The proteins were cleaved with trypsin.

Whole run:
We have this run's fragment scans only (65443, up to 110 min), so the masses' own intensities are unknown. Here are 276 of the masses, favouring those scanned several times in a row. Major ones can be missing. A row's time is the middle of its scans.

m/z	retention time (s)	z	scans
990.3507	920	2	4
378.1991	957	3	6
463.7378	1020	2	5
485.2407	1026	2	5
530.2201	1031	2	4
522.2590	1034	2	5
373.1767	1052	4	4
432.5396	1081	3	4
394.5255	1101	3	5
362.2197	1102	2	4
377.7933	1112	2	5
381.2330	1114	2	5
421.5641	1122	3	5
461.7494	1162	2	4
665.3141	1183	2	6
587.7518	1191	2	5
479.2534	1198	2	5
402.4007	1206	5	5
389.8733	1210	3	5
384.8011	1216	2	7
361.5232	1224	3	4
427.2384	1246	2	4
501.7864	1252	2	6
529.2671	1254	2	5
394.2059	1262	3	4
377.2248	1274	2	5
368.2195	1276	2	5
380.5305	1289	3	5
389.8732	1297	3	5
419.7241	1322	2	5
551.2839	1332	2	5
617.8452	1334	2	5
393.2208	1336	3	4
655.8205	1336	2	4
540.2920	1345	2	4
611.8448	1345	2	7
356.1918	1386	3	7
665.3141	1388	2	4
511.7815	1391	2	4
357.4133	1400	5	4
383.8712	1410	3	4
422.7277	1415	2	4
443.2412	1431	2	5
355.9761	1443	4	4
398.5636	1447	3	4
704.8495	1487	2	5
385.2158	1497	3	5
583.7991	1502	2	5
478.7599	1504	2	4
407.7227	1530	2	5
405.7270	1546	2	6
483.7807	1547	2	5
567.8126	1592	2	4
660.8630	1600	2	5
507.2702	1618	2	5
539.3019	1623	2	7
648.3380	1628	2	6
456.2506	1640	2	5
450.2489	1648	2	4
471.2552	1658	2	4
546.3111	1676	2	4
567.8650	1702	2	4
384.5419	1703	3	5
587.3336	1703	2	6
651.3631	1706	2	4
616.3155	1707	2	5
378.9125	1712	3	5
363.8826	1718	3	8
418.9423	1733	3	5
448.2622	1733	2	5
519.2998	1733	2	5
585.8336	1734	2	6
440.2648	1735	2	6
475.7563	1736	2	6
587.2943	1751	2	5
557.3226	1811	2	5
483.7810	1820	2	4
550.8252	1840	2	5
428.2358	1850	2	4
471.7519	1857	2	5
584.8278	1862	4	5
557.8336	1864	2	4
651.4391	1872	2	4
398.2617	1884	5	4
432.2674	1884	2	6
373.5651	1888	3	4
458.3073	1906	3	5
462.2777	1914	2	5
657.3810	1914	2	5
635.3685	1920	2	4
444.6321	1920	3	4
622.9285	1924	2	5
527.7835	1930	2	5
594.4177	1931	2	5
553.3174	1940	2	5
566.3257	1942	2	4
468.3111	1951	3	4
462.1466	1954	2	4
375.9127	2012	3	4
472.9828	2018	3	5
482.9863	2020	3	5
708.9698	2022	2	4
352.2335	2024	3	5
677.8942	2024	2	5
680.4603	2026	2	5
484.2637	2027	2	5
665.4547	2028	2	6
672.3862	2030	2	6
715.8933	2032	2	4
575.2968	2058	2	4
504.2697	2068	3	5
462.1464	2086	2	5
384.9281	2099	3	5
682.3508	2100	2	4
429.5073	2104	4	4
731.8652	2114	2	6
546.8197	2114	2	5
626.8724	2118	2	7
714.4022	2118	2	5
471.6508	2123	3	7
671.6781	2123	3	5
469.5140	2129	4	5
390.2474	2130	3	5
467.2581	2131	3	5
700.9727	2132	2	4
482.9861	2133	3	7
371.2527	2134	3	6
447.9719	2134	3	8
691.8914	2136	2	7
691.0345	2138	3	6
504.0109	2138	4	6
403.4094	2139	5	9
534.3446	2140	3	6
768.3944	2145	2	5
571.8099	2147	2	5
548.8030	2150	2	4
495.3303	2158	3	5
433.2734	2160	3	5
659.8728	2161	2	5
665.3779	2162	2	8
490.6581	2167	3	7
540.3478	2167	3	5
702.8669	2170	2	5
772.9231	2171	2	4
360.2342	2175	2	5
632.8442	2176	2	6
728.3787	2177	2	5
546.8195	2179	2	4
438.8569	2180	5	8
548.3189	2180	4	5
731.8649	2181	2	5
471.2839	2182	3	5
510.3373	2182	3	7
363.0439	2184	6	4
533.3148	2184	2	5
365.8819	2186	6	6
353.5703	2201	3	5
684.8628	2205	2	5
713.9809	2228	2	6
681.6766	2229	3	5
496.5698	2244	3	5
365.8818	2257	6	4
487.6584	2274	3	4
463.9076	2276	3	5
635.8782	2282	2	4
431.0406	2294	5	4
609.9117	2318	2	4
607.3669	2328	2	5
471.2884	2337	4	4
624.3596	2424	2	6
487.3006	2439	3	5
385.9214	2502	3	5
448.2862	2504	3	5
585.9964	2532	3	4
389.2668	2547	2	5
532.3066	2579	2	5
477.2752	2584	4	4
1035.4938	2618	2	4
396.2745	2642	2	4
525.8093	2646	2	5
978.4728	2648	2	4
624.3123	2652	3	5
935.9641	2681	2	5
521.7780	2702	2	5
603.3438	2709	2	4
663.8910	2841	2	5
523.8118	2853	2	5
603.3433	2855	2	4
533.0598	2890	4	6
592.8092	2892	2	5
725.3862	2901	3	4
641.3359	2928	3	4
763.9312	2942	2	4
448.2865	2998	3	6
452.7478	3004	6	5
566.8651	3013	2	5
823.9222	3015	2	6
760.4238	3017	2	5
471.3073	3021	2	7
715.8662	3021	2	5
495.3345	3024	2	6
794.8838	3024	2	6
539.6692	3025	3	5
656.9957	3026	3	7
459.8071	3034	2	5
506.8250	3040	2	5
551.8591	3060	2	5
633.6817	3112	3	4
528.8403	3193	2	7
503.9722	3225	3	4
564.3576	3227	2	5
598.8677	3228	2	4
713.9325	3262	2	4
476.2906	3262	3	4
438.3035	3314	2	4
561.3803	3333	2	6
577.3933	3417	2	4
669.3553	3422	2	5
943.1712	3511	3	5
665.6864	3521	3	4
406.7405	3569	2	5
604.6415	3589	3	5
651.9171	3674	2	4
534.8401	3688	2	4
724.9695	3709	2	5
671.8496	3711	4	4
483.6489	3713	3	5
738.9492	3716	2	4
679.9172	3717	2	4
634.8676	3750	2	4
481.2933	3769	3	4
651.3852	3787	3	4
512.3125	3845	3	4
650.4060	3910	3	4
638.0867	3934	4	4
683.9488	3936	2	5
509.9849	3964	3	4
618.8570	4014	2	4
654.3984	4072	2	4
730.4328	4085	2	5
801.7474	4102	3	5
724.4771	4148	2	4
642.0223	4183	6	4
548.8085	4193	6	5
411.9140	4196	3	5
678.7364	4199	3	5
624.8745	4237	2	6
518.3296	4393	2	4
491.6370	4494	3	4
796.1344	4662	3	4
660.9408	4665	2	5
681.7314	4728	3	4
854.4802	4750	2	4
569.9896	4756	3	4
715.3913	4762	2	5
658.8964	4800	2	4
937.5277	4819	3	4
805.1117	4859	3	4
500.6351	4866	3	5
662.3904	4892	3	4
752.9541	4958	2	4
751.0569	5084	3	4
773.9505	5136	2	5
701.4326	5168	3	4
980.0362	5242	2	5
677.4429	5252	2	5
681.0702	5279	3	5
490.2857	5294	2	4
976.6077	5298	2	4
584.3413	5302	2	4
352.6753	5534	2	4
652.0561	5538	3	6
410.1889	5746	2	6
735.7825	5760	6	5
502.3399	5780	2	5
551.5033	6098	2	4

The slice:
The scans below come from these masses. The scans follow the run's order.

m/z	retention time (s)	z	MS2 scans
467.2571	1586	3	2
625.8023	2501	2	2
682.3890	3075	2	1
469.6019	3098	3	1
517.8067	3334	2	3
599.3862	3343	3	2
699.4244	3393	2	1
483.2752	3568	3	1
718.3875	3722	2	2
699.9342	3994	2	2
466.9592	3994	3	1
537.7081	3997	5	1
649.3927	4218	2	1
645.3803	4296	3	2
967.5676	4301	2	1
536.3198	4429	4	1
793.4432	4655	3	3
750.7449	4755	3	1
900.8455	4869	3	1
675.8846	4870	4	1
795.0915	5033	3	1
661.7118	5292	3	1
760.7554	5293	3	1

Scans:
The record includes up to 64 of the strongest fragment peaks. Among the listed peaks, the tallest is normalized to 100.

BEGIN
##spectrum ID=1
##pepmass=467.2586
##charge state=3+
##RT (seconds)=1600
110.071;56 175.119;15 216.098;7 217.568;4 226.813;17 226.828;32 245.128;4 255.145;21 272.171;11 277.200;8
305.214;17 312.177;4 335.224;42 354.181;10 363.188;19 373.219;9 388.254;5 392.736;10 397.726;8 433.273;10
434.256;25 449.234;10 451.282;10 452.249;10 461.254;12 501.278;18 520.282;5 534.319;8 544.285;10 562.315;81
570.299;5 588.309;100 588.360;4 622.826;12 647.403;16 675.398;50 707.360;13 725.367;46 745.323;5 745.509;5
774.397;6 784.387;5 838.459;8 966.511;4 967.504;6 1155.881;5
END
Fragment annotation: 175.12 y1 | 272.17 y2 | 373.22 y3 | 501.28 y4 | 588.31 y5 | 725.37 y6 | 363.19 y6^2+ | 838.46 y7 | 966.51 y8 | 434.26 b1 | 562.32 b2 | 675.40 b3 | 255.15 y2-NH3 | 570.30 y5-H2O | 707.36 y6-H2O | 354.18 y6-H2O^2+ | 397.73 b4-H2O^2+ | 534.32 a2 | 647.40 a3 | 461.25 precursor-H2O^3+ | 216.10 int SQ | 110.07 immonium H | 305.21 whole tag
Ranking: {"[TMTpro]-Q[Deamidated]QLHSQTPR": 0.80, "[TMTpro]-QQ[Deamidated]LHSQTPR": 0.20}
The fragments leave the site open.

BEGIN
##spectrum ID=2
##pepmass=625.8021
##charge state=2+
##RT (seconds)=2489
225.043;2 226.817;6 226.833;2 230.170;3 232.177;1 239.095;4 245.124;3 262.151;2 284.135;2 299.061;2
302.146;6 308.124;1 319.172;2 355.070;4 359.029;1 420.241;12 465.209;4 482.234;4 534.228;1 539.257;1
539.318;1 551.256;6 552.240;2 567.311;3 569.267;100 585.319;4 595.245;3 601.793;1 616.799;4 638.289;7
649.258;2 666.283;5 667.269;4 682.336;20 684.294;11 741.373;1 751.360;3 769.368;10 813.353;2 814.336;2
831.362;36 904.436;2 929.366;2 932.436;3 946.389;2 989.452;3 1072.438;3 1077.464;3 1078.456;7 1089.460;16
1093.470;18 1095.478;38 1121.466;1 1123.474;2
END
Fragment annotation: 262.15 y2 | 319.17 y3 | 482.23 y4 | 569.27 y5 | 684.29 y6 | 831.36 y7 | 420.24 b1 | 567.31 b2 | 682.34 b3 | 769.37 b4 | 932.44 b5 | 989.45 b6 | 245.12 y2-NH3 | 302.15 y3-NH3 | 465.21 y4-NH3 | 551.26 y5-H2O | 552.24 y5-NH3 | 666.28 y6-H2O | 667.27 y6-NH3 | 813.35 y7-H2O | 814.34 y7-NH3 | 751.36 b4-H2O | 539.32 a2 | 741.37 a4 | 904.44 a5 | 616.80 precursor-H2O^2+ | 308.12 int SYG
Ranking: {"[TMTpro]-DFN[Deamidated]SYGSR": 0.99}

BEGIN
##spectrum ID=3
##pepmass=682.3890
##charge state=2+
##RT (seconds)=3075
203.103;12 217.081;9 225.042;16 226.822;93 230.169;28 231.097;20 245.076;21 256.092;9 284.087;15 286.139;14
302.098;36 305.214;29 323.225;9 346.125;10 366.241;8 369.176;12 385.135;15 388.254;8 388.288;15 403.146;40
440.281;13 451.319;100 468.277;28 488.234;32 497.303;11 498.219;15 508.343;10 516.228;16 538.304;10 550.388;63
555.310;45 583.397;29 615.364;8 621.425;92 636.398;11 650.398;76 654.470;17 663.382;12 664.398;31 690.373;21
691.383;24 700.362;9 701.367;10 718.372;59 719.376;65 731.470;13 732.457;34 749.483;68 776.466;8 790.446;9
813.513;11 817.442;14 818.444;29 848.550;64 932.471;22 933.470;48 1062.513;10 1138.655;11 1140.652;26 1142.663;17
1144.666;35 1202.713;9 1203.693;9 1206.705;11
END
Fragment annotation: 451.32 y1 | 550.39 y2 | 621.43 y3 | 749.48 y4 | 848.55 y5 | 231.10 b2 | 346.13 b3 | 403.15 b4 | 516.23 b5 | 731.47 y4-H2O | 732.46 y4-NH3 | 385.14 b4-H2O | 498.22 b5-H2O | 203.10 a2 | 488.23 a5 | 284.09 int EDG-H2O | 286.14 int DGI | 302.10 int EDG | 305.21 whole tag
Ranking: {"TEDGIVQAVK[TMTpro]": 0.99}

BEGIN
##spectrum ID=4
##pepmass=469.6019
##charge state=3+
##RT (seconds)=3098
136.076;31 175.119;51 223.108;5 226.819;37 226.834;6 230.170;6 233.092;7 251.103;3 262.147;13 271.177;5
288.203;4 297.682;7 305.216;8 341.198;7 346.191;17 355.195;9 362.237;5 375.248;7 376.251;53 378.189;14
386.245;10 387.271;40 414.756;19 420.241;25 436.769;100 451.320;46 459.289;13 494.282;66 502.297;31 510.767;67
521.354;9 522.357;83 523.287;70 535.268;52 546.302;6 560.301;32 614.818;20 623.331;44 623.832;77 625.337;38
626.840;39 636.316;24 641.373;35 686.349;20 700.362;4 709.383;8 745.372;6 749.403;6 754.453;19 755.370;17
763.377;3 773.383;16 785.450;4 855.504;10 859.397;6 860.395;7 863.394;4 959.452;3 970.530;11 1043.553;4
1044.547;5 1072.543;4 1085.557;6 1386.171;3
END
Fragment annotation: 175.12 y1 | 288.20 y2 | 387.27 y3 | 502.30 y4 | 386.25 y6^2+ | 436.77 y7^2+ | 494.28 y8^2+ | 420.24 b1 | 535.27 b2 | 636.32 b3 | 749.40 b4 | 510.77 b6^2+ | 560.30 b7^2+ | 271.18 y2-NH3 | 641.37 y5-NH3 | 754.45 y6-NH3 | 855.50 y7-NH3 | 970.53 y8-NH3 | 305.22 whole tag
Ranking: {"[TMTpro]-DDTIRDVIR": 0.99}

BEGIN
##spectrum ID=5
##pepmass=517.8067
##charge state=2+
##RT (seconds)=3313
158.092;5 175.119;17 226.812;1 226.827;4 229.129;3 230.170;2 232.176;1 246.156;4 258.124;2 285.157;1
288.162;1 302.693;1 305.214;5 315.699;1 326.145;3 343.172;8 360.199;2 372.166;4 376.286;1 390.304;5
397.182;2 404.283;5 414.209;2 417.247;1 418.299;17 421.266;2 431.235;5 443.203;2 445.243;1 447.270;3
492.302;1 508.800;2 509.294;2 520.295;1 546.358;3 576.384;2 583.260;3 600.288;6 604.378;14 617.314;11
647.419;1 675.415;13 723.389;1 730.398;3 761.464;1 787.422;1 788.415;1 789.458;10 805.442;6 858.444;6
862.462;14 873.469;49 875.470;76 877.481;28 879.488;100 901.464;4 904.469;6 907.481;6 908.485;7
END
Fragment annotation: no ion series assigned
Ranking: none found

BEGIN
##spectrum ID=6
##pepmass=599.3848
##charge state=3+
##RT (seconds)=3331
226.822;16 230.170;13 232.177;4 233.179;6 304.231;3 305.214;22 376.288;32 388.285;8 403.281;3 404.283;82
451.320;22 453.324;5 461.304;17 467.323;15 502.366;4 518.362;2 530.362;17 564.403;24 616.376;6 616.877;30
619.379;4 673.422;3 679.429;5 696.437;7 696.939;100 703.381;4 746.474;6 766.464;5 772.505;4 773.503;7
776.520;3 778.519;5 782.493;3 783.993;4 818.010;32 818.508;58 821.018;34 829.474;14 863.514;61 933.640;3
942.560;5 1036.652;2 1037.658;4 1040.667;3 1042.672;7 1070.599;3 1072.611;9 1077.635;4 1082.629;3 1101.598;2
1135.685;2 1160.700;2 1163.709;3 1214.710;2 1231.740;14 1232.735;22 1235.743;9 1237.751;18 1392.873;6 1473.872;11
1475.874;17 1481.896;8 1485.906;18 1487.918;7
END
Fragment annotation: 451.32 y1 | 564.40 y2 | 679.43 y3 | 766.46 y4 | 863.51 y5 | 1392.87 y7 | 696.94 y7^2+ | 404.28 b1 | 933.64 b3 | 467.32 b3^2+ | 616.88 b6^2+ | 673.42 b7^2+ | 376.29 a1 | 502.37 int PK[TMTpro]-CO | 530.36 int PK[TMTpro] | 829.47 int PK[TMTpro]PSD | 942.56 int PK[TMTpro]PSDI | 305.21 whole tag
Ranking: {"[TMTpro]-VPK[TMTpro]PSDIK[TMTpro]": 0.99}

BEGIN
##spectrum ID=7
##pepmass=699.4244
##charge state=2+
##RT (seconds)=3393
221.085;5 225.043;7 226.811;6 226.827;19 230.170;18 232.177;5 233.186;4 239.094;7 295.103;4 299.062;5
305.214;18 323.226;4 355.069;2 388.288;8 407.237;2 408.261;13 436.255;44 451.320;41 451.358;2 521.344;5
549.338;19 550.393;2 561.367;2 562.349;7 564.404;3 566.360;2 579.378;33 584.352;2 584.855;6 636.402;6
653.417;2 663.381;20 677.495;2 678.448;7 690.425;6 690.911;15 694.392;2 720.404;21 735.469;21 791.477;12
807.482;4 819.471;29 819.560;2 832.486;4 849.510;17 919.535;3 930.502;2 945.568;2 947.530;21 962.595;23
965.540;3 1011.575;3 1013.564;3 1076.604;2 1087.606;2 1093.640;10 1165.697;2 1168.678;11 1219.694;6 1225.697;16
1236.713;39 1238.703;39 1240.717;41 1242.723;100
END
Fragment annotation: 451.32 y1 | 579.38 y2 | 678.45 y3 | 735.47 y4 | 849.51 y5 | 962.60 y6 | 436.26 b1 | 549.34 b2 | 663.38 b3 | 720.40 b4 | 819.47 b5 | 947.53 b6 | 561.37 y2-H2O | 562.35 y2-NH3 | 832.49 y5-NH3 | 945.57 y6-NH3 | 930.50 b6-NH3 | 408.26 a1 | 521.34 a2 | 791.48 a5 | 919.54 a6 | 690.43 precursor-H2O^2+ | 690.91 precursor-NH3^2+ | 305.21 whole tag
Ranking: {"[TMTpro]-MLNGVQK[TMTpro]": 0.99}

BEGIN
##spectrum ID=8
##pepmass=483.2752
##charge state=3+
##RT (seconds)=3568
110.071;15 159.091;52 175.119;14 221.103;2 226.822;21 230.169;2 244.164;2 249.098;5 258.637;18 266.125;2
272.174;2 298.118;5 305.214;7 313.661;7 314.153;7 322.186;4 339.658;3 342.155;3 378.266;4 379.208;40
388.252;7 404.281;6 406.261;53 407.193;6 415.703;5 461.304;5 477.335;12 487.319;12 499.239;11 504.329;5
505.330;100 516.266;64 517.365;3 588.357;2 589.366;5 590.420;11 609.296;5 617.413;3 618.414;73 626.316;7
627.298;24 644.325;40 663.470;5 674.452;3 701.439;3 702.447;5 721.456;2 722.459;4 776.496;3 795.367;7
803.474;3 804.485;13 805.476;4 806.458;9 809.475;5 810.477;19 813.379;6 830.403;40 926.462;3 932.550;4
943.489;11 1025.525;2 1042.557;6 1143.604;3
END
Fragment annotation: 175.12 y1 | 322.19 y2 | 379.21 y3 | 516.27 y4 | 258.64 y4^2+ | 644.33 y5 | 830.40 y6 | 415.70 y6^2+ | 943.49 y7 | 1042.56 y8 | 406.26 b1 | 505.33 b2 | 618.41 b3 | 804.49 b4 | 932.55 b5 | 499.24 y4-NH3 | 627.30 y5-NH3 | 314.15 y5-NH3^2+ | 813.38 y6-NH3 | 407.19 y6-NH3^2+ | 926.46 y7-NH3 | 1025.53 y8-NH3 | 487.32 b2-H2O | 378.27 a1 | 477.34 a2 | 590.42 a3 | 776.50 a4 | 266.13 int QH | 342.16 int HGF | 110.07 immonium H | 159.09 immonium W | 305.21 whole tag
Ranking: {"[TMTpro]-TVIWQHGFR": 0.99}

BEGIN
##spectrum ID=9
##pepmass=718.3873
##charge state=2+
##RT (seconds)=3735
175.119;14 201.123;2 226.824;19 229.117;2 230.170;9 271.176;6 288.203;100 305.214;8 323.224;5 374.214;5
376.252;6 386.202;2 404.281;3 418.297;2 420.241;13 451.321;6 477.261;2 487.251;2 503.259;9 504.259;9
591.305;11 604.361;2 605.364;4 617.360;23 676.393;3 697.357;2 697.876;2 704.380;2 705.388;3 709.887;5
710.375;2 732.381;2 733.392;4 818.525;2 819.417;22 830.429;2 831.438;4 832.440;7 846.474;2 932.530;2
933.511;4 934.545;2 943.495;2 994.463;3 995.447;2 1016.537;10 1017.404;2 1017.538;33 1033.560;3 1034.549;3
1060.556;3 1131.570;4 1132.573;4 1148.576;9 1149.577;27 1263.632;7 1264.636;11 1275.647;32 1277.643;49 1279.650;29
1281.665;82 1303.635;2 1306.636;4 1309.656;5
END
Fragment annotation: 175.12 y1 | 288.20 y2 | 617.36 y5 | 732.38 y6 | 1016.54 y9 | 420.24 b1 | 477.26 b2 | 591.31 b3 | 704.38 b4 | 819.42 b5 | 1148.58 b8 | 271.18 y2-NH3 | 386.20 y3-NH3 | 487.25 y4-NH3 | 676.39 a4 | 305.21 whole tag
Ranking: {"[TMTpro]-N[Deamidated]GNIDLTDLR": 0.99}

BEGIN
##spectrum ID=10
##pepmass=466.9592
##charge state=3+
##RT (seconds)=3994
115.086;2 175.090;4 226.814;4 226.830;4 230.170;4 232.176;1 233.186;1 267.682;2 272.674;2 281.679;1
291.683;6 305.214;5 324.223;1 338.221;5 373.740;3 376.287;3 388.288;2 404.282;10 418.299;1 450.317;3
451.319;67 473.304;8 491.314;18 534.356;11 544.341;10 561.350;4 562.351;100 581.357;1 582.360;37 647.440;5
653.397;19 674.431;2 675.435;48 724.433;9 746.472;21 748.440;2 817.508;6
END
Fragment annotation: 451.32 y1 | 582.36 y2 | 291.68 y2^2+ | 653.40 y3 | 724.43 y4 | 404.28 b1 | 491.31 b2 | 562.35 b3 | 675.44 b4 | 746.47 b5 | 817.51 b6 | 473.30 b2-H2O | 544.34 b3-H2O | 376.29 a1 | 534.36 a3 | 647.44 a4 | 305.21 whole tag
Ranking: {"[TMTpro]-VSAIAAMK[TMTpro]": 0.99}

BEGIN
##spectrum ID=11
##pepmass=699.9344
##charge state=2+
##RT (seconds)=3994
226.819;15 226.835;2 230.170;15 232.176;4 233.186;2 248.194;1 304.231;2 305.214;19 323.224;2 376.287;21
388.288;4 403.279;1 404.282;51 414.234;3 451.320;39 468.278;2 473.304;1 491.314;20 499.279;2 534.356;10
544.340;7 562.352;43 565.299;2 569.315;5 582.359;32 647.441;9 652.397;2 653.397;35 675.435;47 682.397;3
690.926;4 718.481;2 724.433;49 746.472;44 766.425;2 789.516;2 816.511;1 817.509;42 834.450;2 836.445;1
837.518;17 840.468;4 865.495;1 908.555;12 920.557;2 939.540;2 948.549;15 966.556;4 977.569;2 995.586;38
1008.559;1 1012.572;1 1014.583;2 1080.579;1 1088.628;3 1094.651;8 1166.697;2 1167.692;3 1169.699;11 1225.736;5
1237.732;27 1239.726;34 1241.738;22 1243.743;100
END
The same neutral mass as scan 10, at another charge and at about the same time. Shared peaks include that scan's b3, b4, b5, b6, y1, y2, y3 and y4.
Fragment annotation: 451.32 y1 | 582.36 y2 | 653.40 y3 | 724.43 y4 | 837.52 y5 | 908.56 y6 | 995.59 y7 | 404.28 b1 | 491.31 b2 | 562.35 b3 | 675.44 b4 | 746.47 b5 | 817.51 b6 | 948.55 b7 | 977.57 y7-H2O | 473.30 b2-H2O | 544.34 b3-H2O | 376.29 a1 | 534.36 a3 | 647.44 a4 | 718.48 a5 | 789.52 a6 | 920.56 a7 | 690.93 precursor-H2O^2+ | 305.21 whole tag
Ranking: {"[TMTpro]-VSAIAAMK[TMTpro]": 0.99}

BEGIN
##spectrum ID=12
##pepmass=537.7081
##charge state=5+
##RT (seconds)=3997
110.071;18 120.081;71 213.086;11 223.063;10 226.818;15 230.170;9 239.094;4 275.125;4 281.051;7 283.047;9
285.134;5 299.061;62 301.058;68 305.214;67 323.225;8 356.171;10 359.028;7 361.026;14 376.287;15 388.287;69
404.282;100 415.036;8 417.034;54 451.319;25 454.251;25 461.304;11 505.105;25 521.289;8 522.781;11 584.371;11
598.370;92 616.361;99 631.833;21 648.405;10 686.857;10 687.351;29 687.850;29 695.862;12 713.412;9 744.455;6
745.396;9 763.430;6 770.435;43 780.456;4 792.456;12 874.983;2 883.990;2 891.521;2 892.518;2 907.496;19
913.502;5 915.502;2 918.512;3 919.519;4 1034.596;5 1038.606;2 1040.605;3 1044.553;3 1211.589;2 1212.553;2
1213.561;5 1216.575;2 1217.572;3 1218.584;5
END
Fragment annotation: 451.32 y1 | 713.41 y3 | 770.44 y4 | 907.50 y5 | 454.25 y5^2+ | 1044.55 y6 | 522.78 y6^2+ | 631.83 y8^2+ | 695.86 y9^2+ | 745.40 y10^2+ | 404.28 b1 | 616.36 b3 | 763.43 b4 | 598.37 b5^2+ | 686.86 y9-H2O^2+ | 687.35 y9-NH3^2+ | 376.29 a1 | 213.09 int PD | 275.13 int HH | 285.13 int FH | 356.17 int AFH | 792.46 int PDFK[TMTpro] | 891.52 int PDFK[TMTpro]V | 110.07 immonium H | 120.08 immonium F | 305.21 whole tag | 687.85 y9-NH3^2+ iso1 | 892.52 int PDFK[TMTpro]V iso1
Ranking: {"[TMTpro]-VPDFK[TMTpro]VQAFHHGDFK[TMTpro]": 0.99}

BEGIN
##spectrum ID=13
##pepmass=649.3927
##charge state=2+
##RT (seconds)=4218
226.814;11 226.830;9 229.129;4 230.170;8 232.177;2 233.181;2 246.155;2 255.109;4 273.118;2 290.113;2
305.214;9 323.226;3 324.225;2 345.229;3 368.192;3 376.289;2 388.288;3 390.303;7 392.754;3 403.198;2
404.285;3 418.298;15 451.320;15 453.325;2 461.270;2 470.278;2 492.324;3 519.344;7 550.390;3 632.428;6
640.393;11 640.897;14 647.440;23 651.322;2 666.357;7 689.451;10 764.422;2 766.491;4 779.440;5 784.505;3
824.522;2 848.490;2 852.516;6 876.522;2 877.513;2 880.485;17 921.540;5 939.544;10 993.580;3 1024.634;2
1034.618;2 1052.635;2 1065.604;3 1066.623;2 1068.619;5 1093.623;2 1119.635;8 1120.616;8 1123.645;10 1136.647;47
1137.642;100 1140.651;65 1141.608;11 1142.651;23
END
Fragment annotation: 246.16 y2 | 666.36 y6 | 779.44 y7 | 880.49 y8 | 418.30 b1 | 519.34 b2 | 632.43 b3 | 689.45 b4 | 852.52 b5 | 939.54 b6 | 1052.64 b7 | 229.13 y2-NH3 | 921.54 b6-H2O | 1034.62 b7-H2O | 390.30 a1 | 824.52 a5 | 1024.63 a7 | 640.39 precursor-H2O^2+ | 305.21 whole tag | 640.90 precursor-H2O^2+ iso1
Ranking: {"[TMTpro]-ITLGYSLAR": 0.99}

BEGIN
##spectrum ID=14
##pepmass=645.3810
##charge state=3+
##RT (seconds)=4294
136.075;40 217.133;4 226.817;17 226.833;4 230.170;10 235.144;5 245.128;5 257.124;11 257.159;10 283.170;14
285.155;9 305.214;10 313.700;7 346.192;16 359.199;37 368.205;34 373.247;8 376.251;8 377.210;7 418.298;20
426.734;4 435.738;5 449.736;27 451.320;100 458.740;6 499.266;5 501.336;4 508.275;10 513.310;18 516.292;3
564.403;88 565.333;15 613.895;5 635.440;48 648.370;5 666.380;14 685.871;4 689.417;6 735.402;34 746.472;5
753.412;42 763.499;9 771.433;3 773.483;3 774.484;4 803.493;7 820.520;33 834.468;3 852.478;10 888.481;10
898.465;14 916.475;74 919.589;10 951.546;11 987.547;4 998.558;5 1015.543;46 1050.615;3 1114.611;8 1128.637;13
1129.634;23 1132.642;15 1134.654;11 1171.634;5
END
Fragment annotation: 451.32 y1 | 564.40 y2 | 635.44 y3 | 763.50 y4 | 820.52 y5 | 919.59 y6 | 418.30 b1 | 565.33 b2 | 666.38 b3 | 753.41 b4 | 916.48 b5 | 1015.54 b6 | 1114.61 b7 | 1171.63 b8 | 746.47 y4-NH3 | 803.49 y5-NH3 | 501.34 b2-CH4SO | 648.37 b3-H2O | 689.42 b4-CH4SO | 735.40 b4-H2O | 852.48 b5-CH4SO | 898.47 b5-H2O | 951.55 b6-CH4SO | 1050.62 b7-CH4SO | 888.48 a5 | 987.55 a6 | 257.12 int GQA | 285.16 int VGQ | 136.08 immonium Y | 305.21 whole tag
Ranking: {"[TMTpro]-IM[Oxidation]TSYVVGQALK[TMTpro]": 0.99}

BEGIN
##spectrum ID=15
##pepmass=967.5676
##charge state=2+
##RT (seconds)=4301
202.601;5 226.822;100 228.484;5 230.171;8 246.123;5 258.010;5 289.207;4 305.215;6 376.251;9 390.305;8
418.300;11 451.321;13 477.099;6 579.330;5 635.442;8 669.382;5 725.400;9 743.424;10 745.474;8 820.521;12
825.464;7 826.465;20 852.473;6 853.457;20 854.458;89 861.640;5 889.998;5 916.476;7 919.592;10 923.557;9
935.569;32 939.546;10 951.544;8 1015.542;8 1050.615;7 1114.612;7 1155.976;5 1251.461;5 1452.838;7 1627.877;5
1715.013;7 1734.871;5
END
The same neutral mass as scan 14, at another charge and at about the same time. Shared peaks include scan 14's b1, b5, b6, b7, y1, y3, y5 and y6.
Fragment annotation: 451.32 y1 | 635.44 y3 | 820.52 y5 | 919.59 y6 | 418.30 b1 | 916.48 b5 | 1015.54 b6 | 1114.61 b7 | 1452.84 y11-CH4SO | 951.54 b6-CH4SO | 1050.62 b7-CH4SO | 390.31 a1 | 935.57 precursor-CH4SO^2+ | 305.22 whole tag
Ranking: {"[TMTpro]-IM[Oxidation]TSYVVGQALK[TMTpro]": 0.99}

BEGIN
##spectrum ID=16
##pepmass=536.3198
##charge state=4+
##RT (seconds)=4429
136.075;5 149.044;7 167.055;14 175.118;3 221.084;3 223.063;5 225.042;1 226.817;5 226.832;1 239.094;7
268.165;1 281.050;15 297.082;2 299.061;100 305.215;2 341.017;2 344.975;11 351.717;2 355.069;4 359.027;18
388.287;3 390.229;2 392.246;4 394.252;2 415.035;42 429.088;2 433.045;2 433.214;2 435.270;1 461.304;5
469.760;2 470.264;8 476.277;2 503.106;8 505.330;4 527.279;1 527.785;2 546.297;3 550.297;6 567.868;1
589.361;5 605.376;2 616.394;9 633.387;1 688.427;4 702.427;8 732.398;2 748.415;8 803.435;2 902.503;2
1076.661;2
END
Fragment annotation: 175.12 y1 | 435.27 y3 | 605.38 y5 | 702.43 y6 | 351.72 y6^2+ | 567.87 y7^2+ | 616.39 y8^2+ | 392.25 b1 | 505.33 b2 | 633.39 b3 | 748.42 b4 | 136.08 immonium Y | 305.22 whole tag
Ranking: {"[TMTpro]-SIQDYPK[TMTpro]PGILFR": 0.90}

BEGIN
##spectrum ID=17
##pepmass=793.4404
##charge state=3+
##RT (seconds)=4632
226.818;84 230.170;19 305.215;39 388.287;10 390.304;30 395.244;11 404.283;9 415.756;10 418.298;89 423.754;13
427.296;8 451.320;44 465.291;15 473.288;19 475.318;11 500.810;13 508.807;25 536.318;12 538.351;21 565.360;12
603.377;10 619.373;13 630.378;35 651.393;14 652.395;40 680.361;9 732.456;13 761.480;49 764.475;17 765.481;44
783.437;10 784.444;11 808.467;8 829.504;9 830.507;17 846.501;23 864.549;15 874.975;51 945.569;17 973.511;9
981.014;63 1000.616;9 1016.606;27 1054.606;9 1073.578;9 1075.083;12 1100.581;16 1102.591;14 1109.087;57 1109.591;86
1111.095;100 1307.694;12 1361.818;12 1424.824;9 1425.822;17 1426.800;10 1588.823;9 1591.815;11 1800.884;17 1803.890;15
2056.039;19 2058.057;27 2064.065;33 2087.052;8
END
Fragment annotation: 451.32 y1 | 565.36 y2 | 783.44 y4 | 1307.69 y9 | 874.98 y12^2+ | 981.01 y14^2+ | 418.30 b1 | 630.38 b3 | 536.32 b6^2+ | 1054.61 b6-NH3 | 390.30 a1 | 305.22 whole tag
Ranking: {"[TMTpro]-LPDWVRPAVQESMNK[TMTpro]": 0.90}

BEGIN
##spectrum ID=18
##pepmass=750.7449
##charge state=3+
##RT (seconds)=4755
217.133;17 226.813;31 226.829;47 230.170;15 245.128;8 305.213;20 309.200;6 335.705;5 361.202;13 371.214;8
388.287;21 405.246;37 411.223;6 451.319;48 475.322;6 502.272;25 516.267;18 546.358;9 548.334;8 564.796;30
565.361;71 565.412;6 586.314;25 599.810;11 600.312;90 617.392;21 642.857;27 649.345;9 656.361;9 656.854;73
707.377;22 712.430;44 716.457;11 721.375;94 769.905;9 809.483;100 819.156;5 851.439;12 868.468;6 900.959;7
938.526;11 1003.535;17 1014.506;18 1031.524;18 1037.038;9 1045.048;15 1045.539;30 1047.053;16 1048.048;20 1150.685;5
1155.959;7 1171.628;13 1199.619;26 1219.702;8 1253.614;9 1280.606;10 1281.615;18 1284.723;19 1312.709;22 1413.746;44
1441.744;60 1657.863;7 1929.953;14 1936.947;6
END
Fragment annotation: 451.32 y1 | 565.36 y2 | 712.43 y3 | 809.48 y4 | 405.25 y4^2+ | 938.53 y5 | 1219.70 y8 | 361.20 b3^2+ | 868.47 b4 | 1031.52 b5 | 516.27 b5^2+ | 564.80 b6^2+ | 1199.62 b7 | 600.31 b7^2+ | 1312.71 b8 | 656.85 b8^2+ | 1441.74 b9 | 721.38 b9^2+ | 769.91 b10^2+ | 548.33 y2-NH3 | 851.44 b4-NH3 | 1014.51 b5-NH3 | 1003.54 a5 | 1171.63 a7 | 1413.75 a9 | 217.13 int PF-CO | 245.13 int PF | 411.22 int PALE | 305.21 whole tag
Ranking: {"[TMTpro]-MREFYPALEPFNK[TMTpro]": 0.99}

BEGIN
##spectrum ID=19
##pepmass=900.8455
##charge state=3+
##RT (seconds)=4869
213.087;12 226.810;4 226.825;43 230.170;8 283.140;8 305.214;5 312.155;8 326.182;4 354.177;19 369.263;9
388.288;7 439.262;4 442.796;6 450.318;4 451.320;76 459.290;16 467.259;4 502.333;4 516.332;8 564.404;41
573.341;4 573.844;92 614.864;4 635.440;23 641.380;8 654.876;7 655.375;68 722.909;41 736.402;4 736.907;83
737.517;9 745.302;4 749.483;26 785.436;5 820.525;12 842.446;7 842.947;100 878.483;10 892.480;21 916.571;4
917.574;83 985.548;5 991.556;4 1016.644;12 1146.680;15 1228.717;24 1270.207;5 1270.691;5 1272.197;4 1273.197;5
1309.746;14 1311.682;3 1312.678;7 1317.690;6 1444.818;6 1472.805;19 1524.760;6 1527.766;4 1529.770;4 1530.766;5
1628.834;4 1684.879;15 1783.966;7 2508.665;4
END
Fragment annotation: 451.32 y1 | 564.40 y2 | 635.44 y3 | 749.48 y4 | 820.53 y5 | 917.57 y6 | 459.29 y6^2+ | 1016.64 y7 | 1228.72 y9 | 614.86 y9^2+ | 737.52 b1 | 369.26 b1^2+ | 442.80 b2^2+ | 516.33 b3^2+ | 1146.68 b4 | 573.84 b4^2+ | 1309.75 b5 | 655.38 b5^2+ | 1472.81 b6 | 736.91 b6^2+ | 785.44 b7^2+ | 1684.88 b8 | 842.95 b8^2+ | 1783.97 b9 | 892.48 b9^2+ | 1444.82 a6 | 213.09 int PD | 283.14 int PAN | 312.16 int PDV | 354.18 int PANA | 467.26 int PANAI | 305.21 whole tag
Ranking: {"[TMTpro]-K[TMTpro]FFDYYPDVPANAIK[TMTpro]": 0.99}

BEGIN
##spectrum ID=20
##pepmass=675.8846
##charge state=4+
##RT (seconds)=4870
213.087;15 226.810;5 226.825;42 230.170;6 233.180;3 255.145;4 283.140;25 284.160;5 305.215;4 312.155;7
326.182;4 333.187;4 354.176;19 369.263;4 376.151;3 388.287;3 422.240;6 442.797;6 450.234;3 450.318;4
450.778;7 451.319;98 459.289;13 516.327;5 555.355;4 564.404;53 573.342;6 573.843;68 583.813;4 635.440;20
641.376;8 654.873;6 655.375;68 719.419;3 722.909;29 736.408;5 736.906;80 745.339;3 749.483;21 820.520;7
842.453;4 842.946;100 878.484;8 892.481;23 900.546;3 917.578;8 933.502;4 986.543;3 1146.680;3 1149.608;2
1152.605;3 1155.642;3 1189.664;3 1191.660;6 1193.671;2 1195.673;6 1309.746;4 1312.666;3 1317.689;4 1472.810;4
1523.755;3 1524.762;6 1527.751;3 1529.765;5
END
The same neutral mass as scan 19, at another charge and at about the same time. Shared peaks include that scan's b9^2+, y1, y2, y3, y4, y5, y6 and y6^2+.
Fragment annotation: 451.32 y1 | 564.40 y2 | 635.44 y3 | 749.48 y4 | 820.52 y5 | 917.58 y6 | 459.29 y6^2+ | 369.26 b1^2+ | 442.80 b2^2+ | 516.33 b3^2+ | 1146.68 b4 | 573.84 b4^2+ | 1309.75 b5 | 655.38 b5^2+ | 1472.81 b6 | 736.91 b6^2+ | 842.95 b8^2+ | 892.48 b9^2+ | 900.55 y6-NH3 | 450.78 y6-NH3^2+ | 213.09 int PD | 283.14 int PAN | 312.16 int PDV | 354.18 int PANA | 376.15 int YPD | 305.22 whole tag
Ranking: {"[TMTpro]-K[TMTpro]FFDYYPDVPANAIK[TMTpro]": 0.99}

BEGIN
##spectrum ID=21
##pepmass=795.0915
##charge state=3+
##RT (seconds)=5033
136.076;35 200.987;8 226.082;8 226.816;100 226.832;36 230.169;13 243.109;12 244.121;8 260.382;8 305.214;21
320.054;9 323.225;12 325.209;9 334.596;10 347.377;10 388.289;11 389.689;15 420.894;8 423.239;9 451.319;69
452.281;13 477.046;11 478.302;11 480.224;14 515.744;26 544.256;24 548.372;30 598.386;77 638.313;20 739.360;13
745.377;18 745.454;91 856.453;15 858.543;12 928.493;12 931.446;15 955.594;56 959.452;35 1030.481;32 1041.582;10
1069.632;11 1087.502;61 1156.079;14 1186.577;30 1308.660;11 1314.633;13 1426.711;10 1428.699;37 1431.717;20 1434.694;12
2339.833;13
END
Fragment annotation: 451.32 y1 | 598.39 y2 | 745.45 y3 | 858.54 y4 | 955.59 y5 | 478.30 y5^2+ | 1069.63 y6 | 638.31 b3 | 739.36 b4 | 959.45 b6 | 1030.48 b7 | 1087.50 b8 | 1186.58 b9 | 1314.63 b10 | 931.45 a6 | 243.11 int QN | 136.08 immonium Y | 305.21 whole tag
Ranking: {"[TMTpro]-SMN[Deamidated]TGYAGVQNPLFFK[TMTpro]": 0.95}

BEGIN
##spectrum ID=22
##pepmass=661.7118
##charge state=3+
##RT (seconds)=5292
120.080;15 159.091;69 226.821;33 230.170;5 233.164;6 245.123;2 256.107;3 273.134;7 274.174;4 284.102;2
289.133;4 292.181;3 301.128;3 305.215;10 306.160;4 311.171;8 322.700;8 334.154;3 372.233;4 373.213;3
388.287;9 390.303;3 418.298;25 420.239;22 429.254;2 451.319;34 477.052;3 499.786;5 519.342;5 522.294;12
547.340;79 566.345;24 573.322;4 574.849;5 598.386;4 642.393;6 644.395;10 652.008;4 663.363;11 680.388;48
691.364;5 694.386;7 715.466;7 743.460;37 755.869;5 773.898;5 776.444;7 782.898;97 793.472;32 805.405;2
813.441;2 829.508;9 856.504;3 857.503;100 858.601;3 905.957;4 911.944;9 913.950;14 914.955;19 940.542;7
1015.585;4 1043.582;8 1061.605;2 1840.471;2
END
Fragment annotation: 451.32 y1 | 566.35 y2 | 680.39 y3 | 793.47 y4 | 940.54 y5 | 418.30 b1 | 547.34 b2 | 644.40 b3 | 743.46 b4 | 857.50 b5 | 1043.58 b6 | 663.36 y3-NH3 | 776.44 y4-NH3 | 390.30 a1 | 519.34 a2 | 715.47 a4 | 829.51 a5 | 1015.59 a6 | 273.13 int NW-CO | 301.13 int NW | 306.16 int WF-CO | 311.17 int PVN | 334.15 int WF | 120.08 immonium F | 159.09 immonium W | 305.22 whole tag
Ranking: {"[TMTpro]-IEPVNWFLNDK[TMTpro]": 0.99}

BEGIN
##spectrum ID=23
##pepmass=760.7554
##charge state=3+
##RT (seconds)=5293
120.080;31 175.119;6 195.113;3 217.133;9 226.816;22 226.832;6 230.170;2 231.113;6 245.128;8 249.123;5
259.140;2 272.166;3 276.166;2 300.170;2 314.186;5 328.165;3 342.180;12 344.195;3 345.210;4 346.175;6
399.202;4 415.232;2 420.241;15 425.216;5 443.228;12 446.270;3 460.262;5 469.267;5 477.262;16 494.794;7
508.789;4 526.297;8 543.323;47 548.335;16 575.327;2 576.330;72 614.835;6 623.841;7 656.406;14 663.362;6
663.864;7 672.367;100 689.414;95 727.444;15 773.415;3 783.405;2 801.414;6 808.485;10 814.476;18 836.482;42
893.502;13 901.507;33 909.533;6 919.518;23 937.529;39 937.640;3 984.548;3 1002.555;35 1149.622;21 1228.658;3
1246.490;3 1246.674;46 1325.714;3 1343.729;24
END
Fragment annotation: 175.12 y1 | 276.17 y2 | 446.27 y4 | 543.32 y5 | 272.17 y5^2+ | 656.41 y6 | 727.44 y7 | 814.48 y8 | 901.51 y9 | 1002.56 y10 | 1149.62 y11 | 1246.67 y12 | 623.84 y12^2+ | 1343.73 y13 | 672.37 y13^2+ | 420.24 b1 | 477.26 b2 | 576.33 b3 | 689.41 b4 | 836.48 b5 | 937.53 b6 | 259.14 y2-NH3 | 526.30 y5-NH3 | 984.55 y10-H2O | 1228.66 y12-H2O | 614.84 y12-H2O^2+ | 1325.71 y13-H2O | 663.36 y13-H2O^2+ | 893.50 y17-H2O^2+ | 919.52 b6-H2O | 548.34 a3 | 808.49 a5 | 909.53 a6 | 195.11 int PP | 217.13 int PF-CO | 231.11 int FT-H2O | 245.13 int PF | 249.12 int FT | 328.17 int FTP-H2O | 342.18 int PPF | 346.18 int FTP | 443.23 int FTPP | 120.08 immonium F | 663.86 y13-H2O^2+ iso1
Ranking: {"[TMTpro]-DGVLFTPPFTSSALPGITR": 0.99}

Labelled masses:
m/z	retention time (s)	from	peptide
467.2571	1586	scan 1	[TMTpro]-Q[Deamidated]QLHSQTPR (site uncertain)
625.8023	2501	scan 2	[TMTpro]-DFN[Deamidated]SYGSR
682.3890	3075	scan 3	TEDGIVQAVK[TMTpro]
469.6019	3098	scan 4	[TMTpro]-DDTIRDVIR
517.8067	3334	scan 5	unknown
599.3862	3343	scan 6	[TMTpro]-VPK[TMTpro]PSDIK[TMTpro]
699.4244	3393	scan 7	[TMTpro]-MLNGVQK[TMTpro]
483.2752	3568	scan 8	[TMTpro]-TVIWQHGFR
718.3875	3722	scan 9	[TMTpro]-N[Deamidated]GNIDLTDLR
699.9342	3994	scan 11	[TMTpro]-VSAIAAMK[TMTpro]
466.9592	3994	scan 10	[TMTpro]-VSAIAAMK[TMTpro]
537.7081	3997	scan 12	[TMTpro]-VPDFK[TMTpro]VQAFHHGDFK[TMTpro]
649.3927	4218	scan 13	[TMTpro]-ITLGYSLAR
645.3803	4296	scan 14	[TMTpro]-IM[Oxidation]TSYVVGQALK[TMTpro]
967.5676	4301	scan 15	[TMTpro]-IM[Oxidation]TSYVVGQALK[TMTpro]
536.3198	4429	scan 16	[TMTpro]-SIQDYPK[TMTpro]PGILFR
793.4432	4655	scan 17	[TMTpro]-LPDWVRPAVQESMNK[TMTpro]
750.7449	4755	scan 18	[TMTpro]-MREFYPALEPFNK[TMTpro]
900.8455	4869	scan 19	[TMTpro]-K[TMTpro]FFDYYPDVPANAIK[TMTpro]
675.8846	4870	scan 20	[TMTpro]-K[TMTpro]FFDYYPDVPANAIK[TMTpro]
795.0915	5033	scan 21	[TMTpro]-SMN[Deamidated]TGYAGVQNPLFFK[TMTpro]
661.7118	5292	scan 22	[TMTpro]-IEPVNWFLNDK[TMTpro]
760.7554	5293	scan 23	[TMTpro]-DGVLFTPPFTSSALPGITR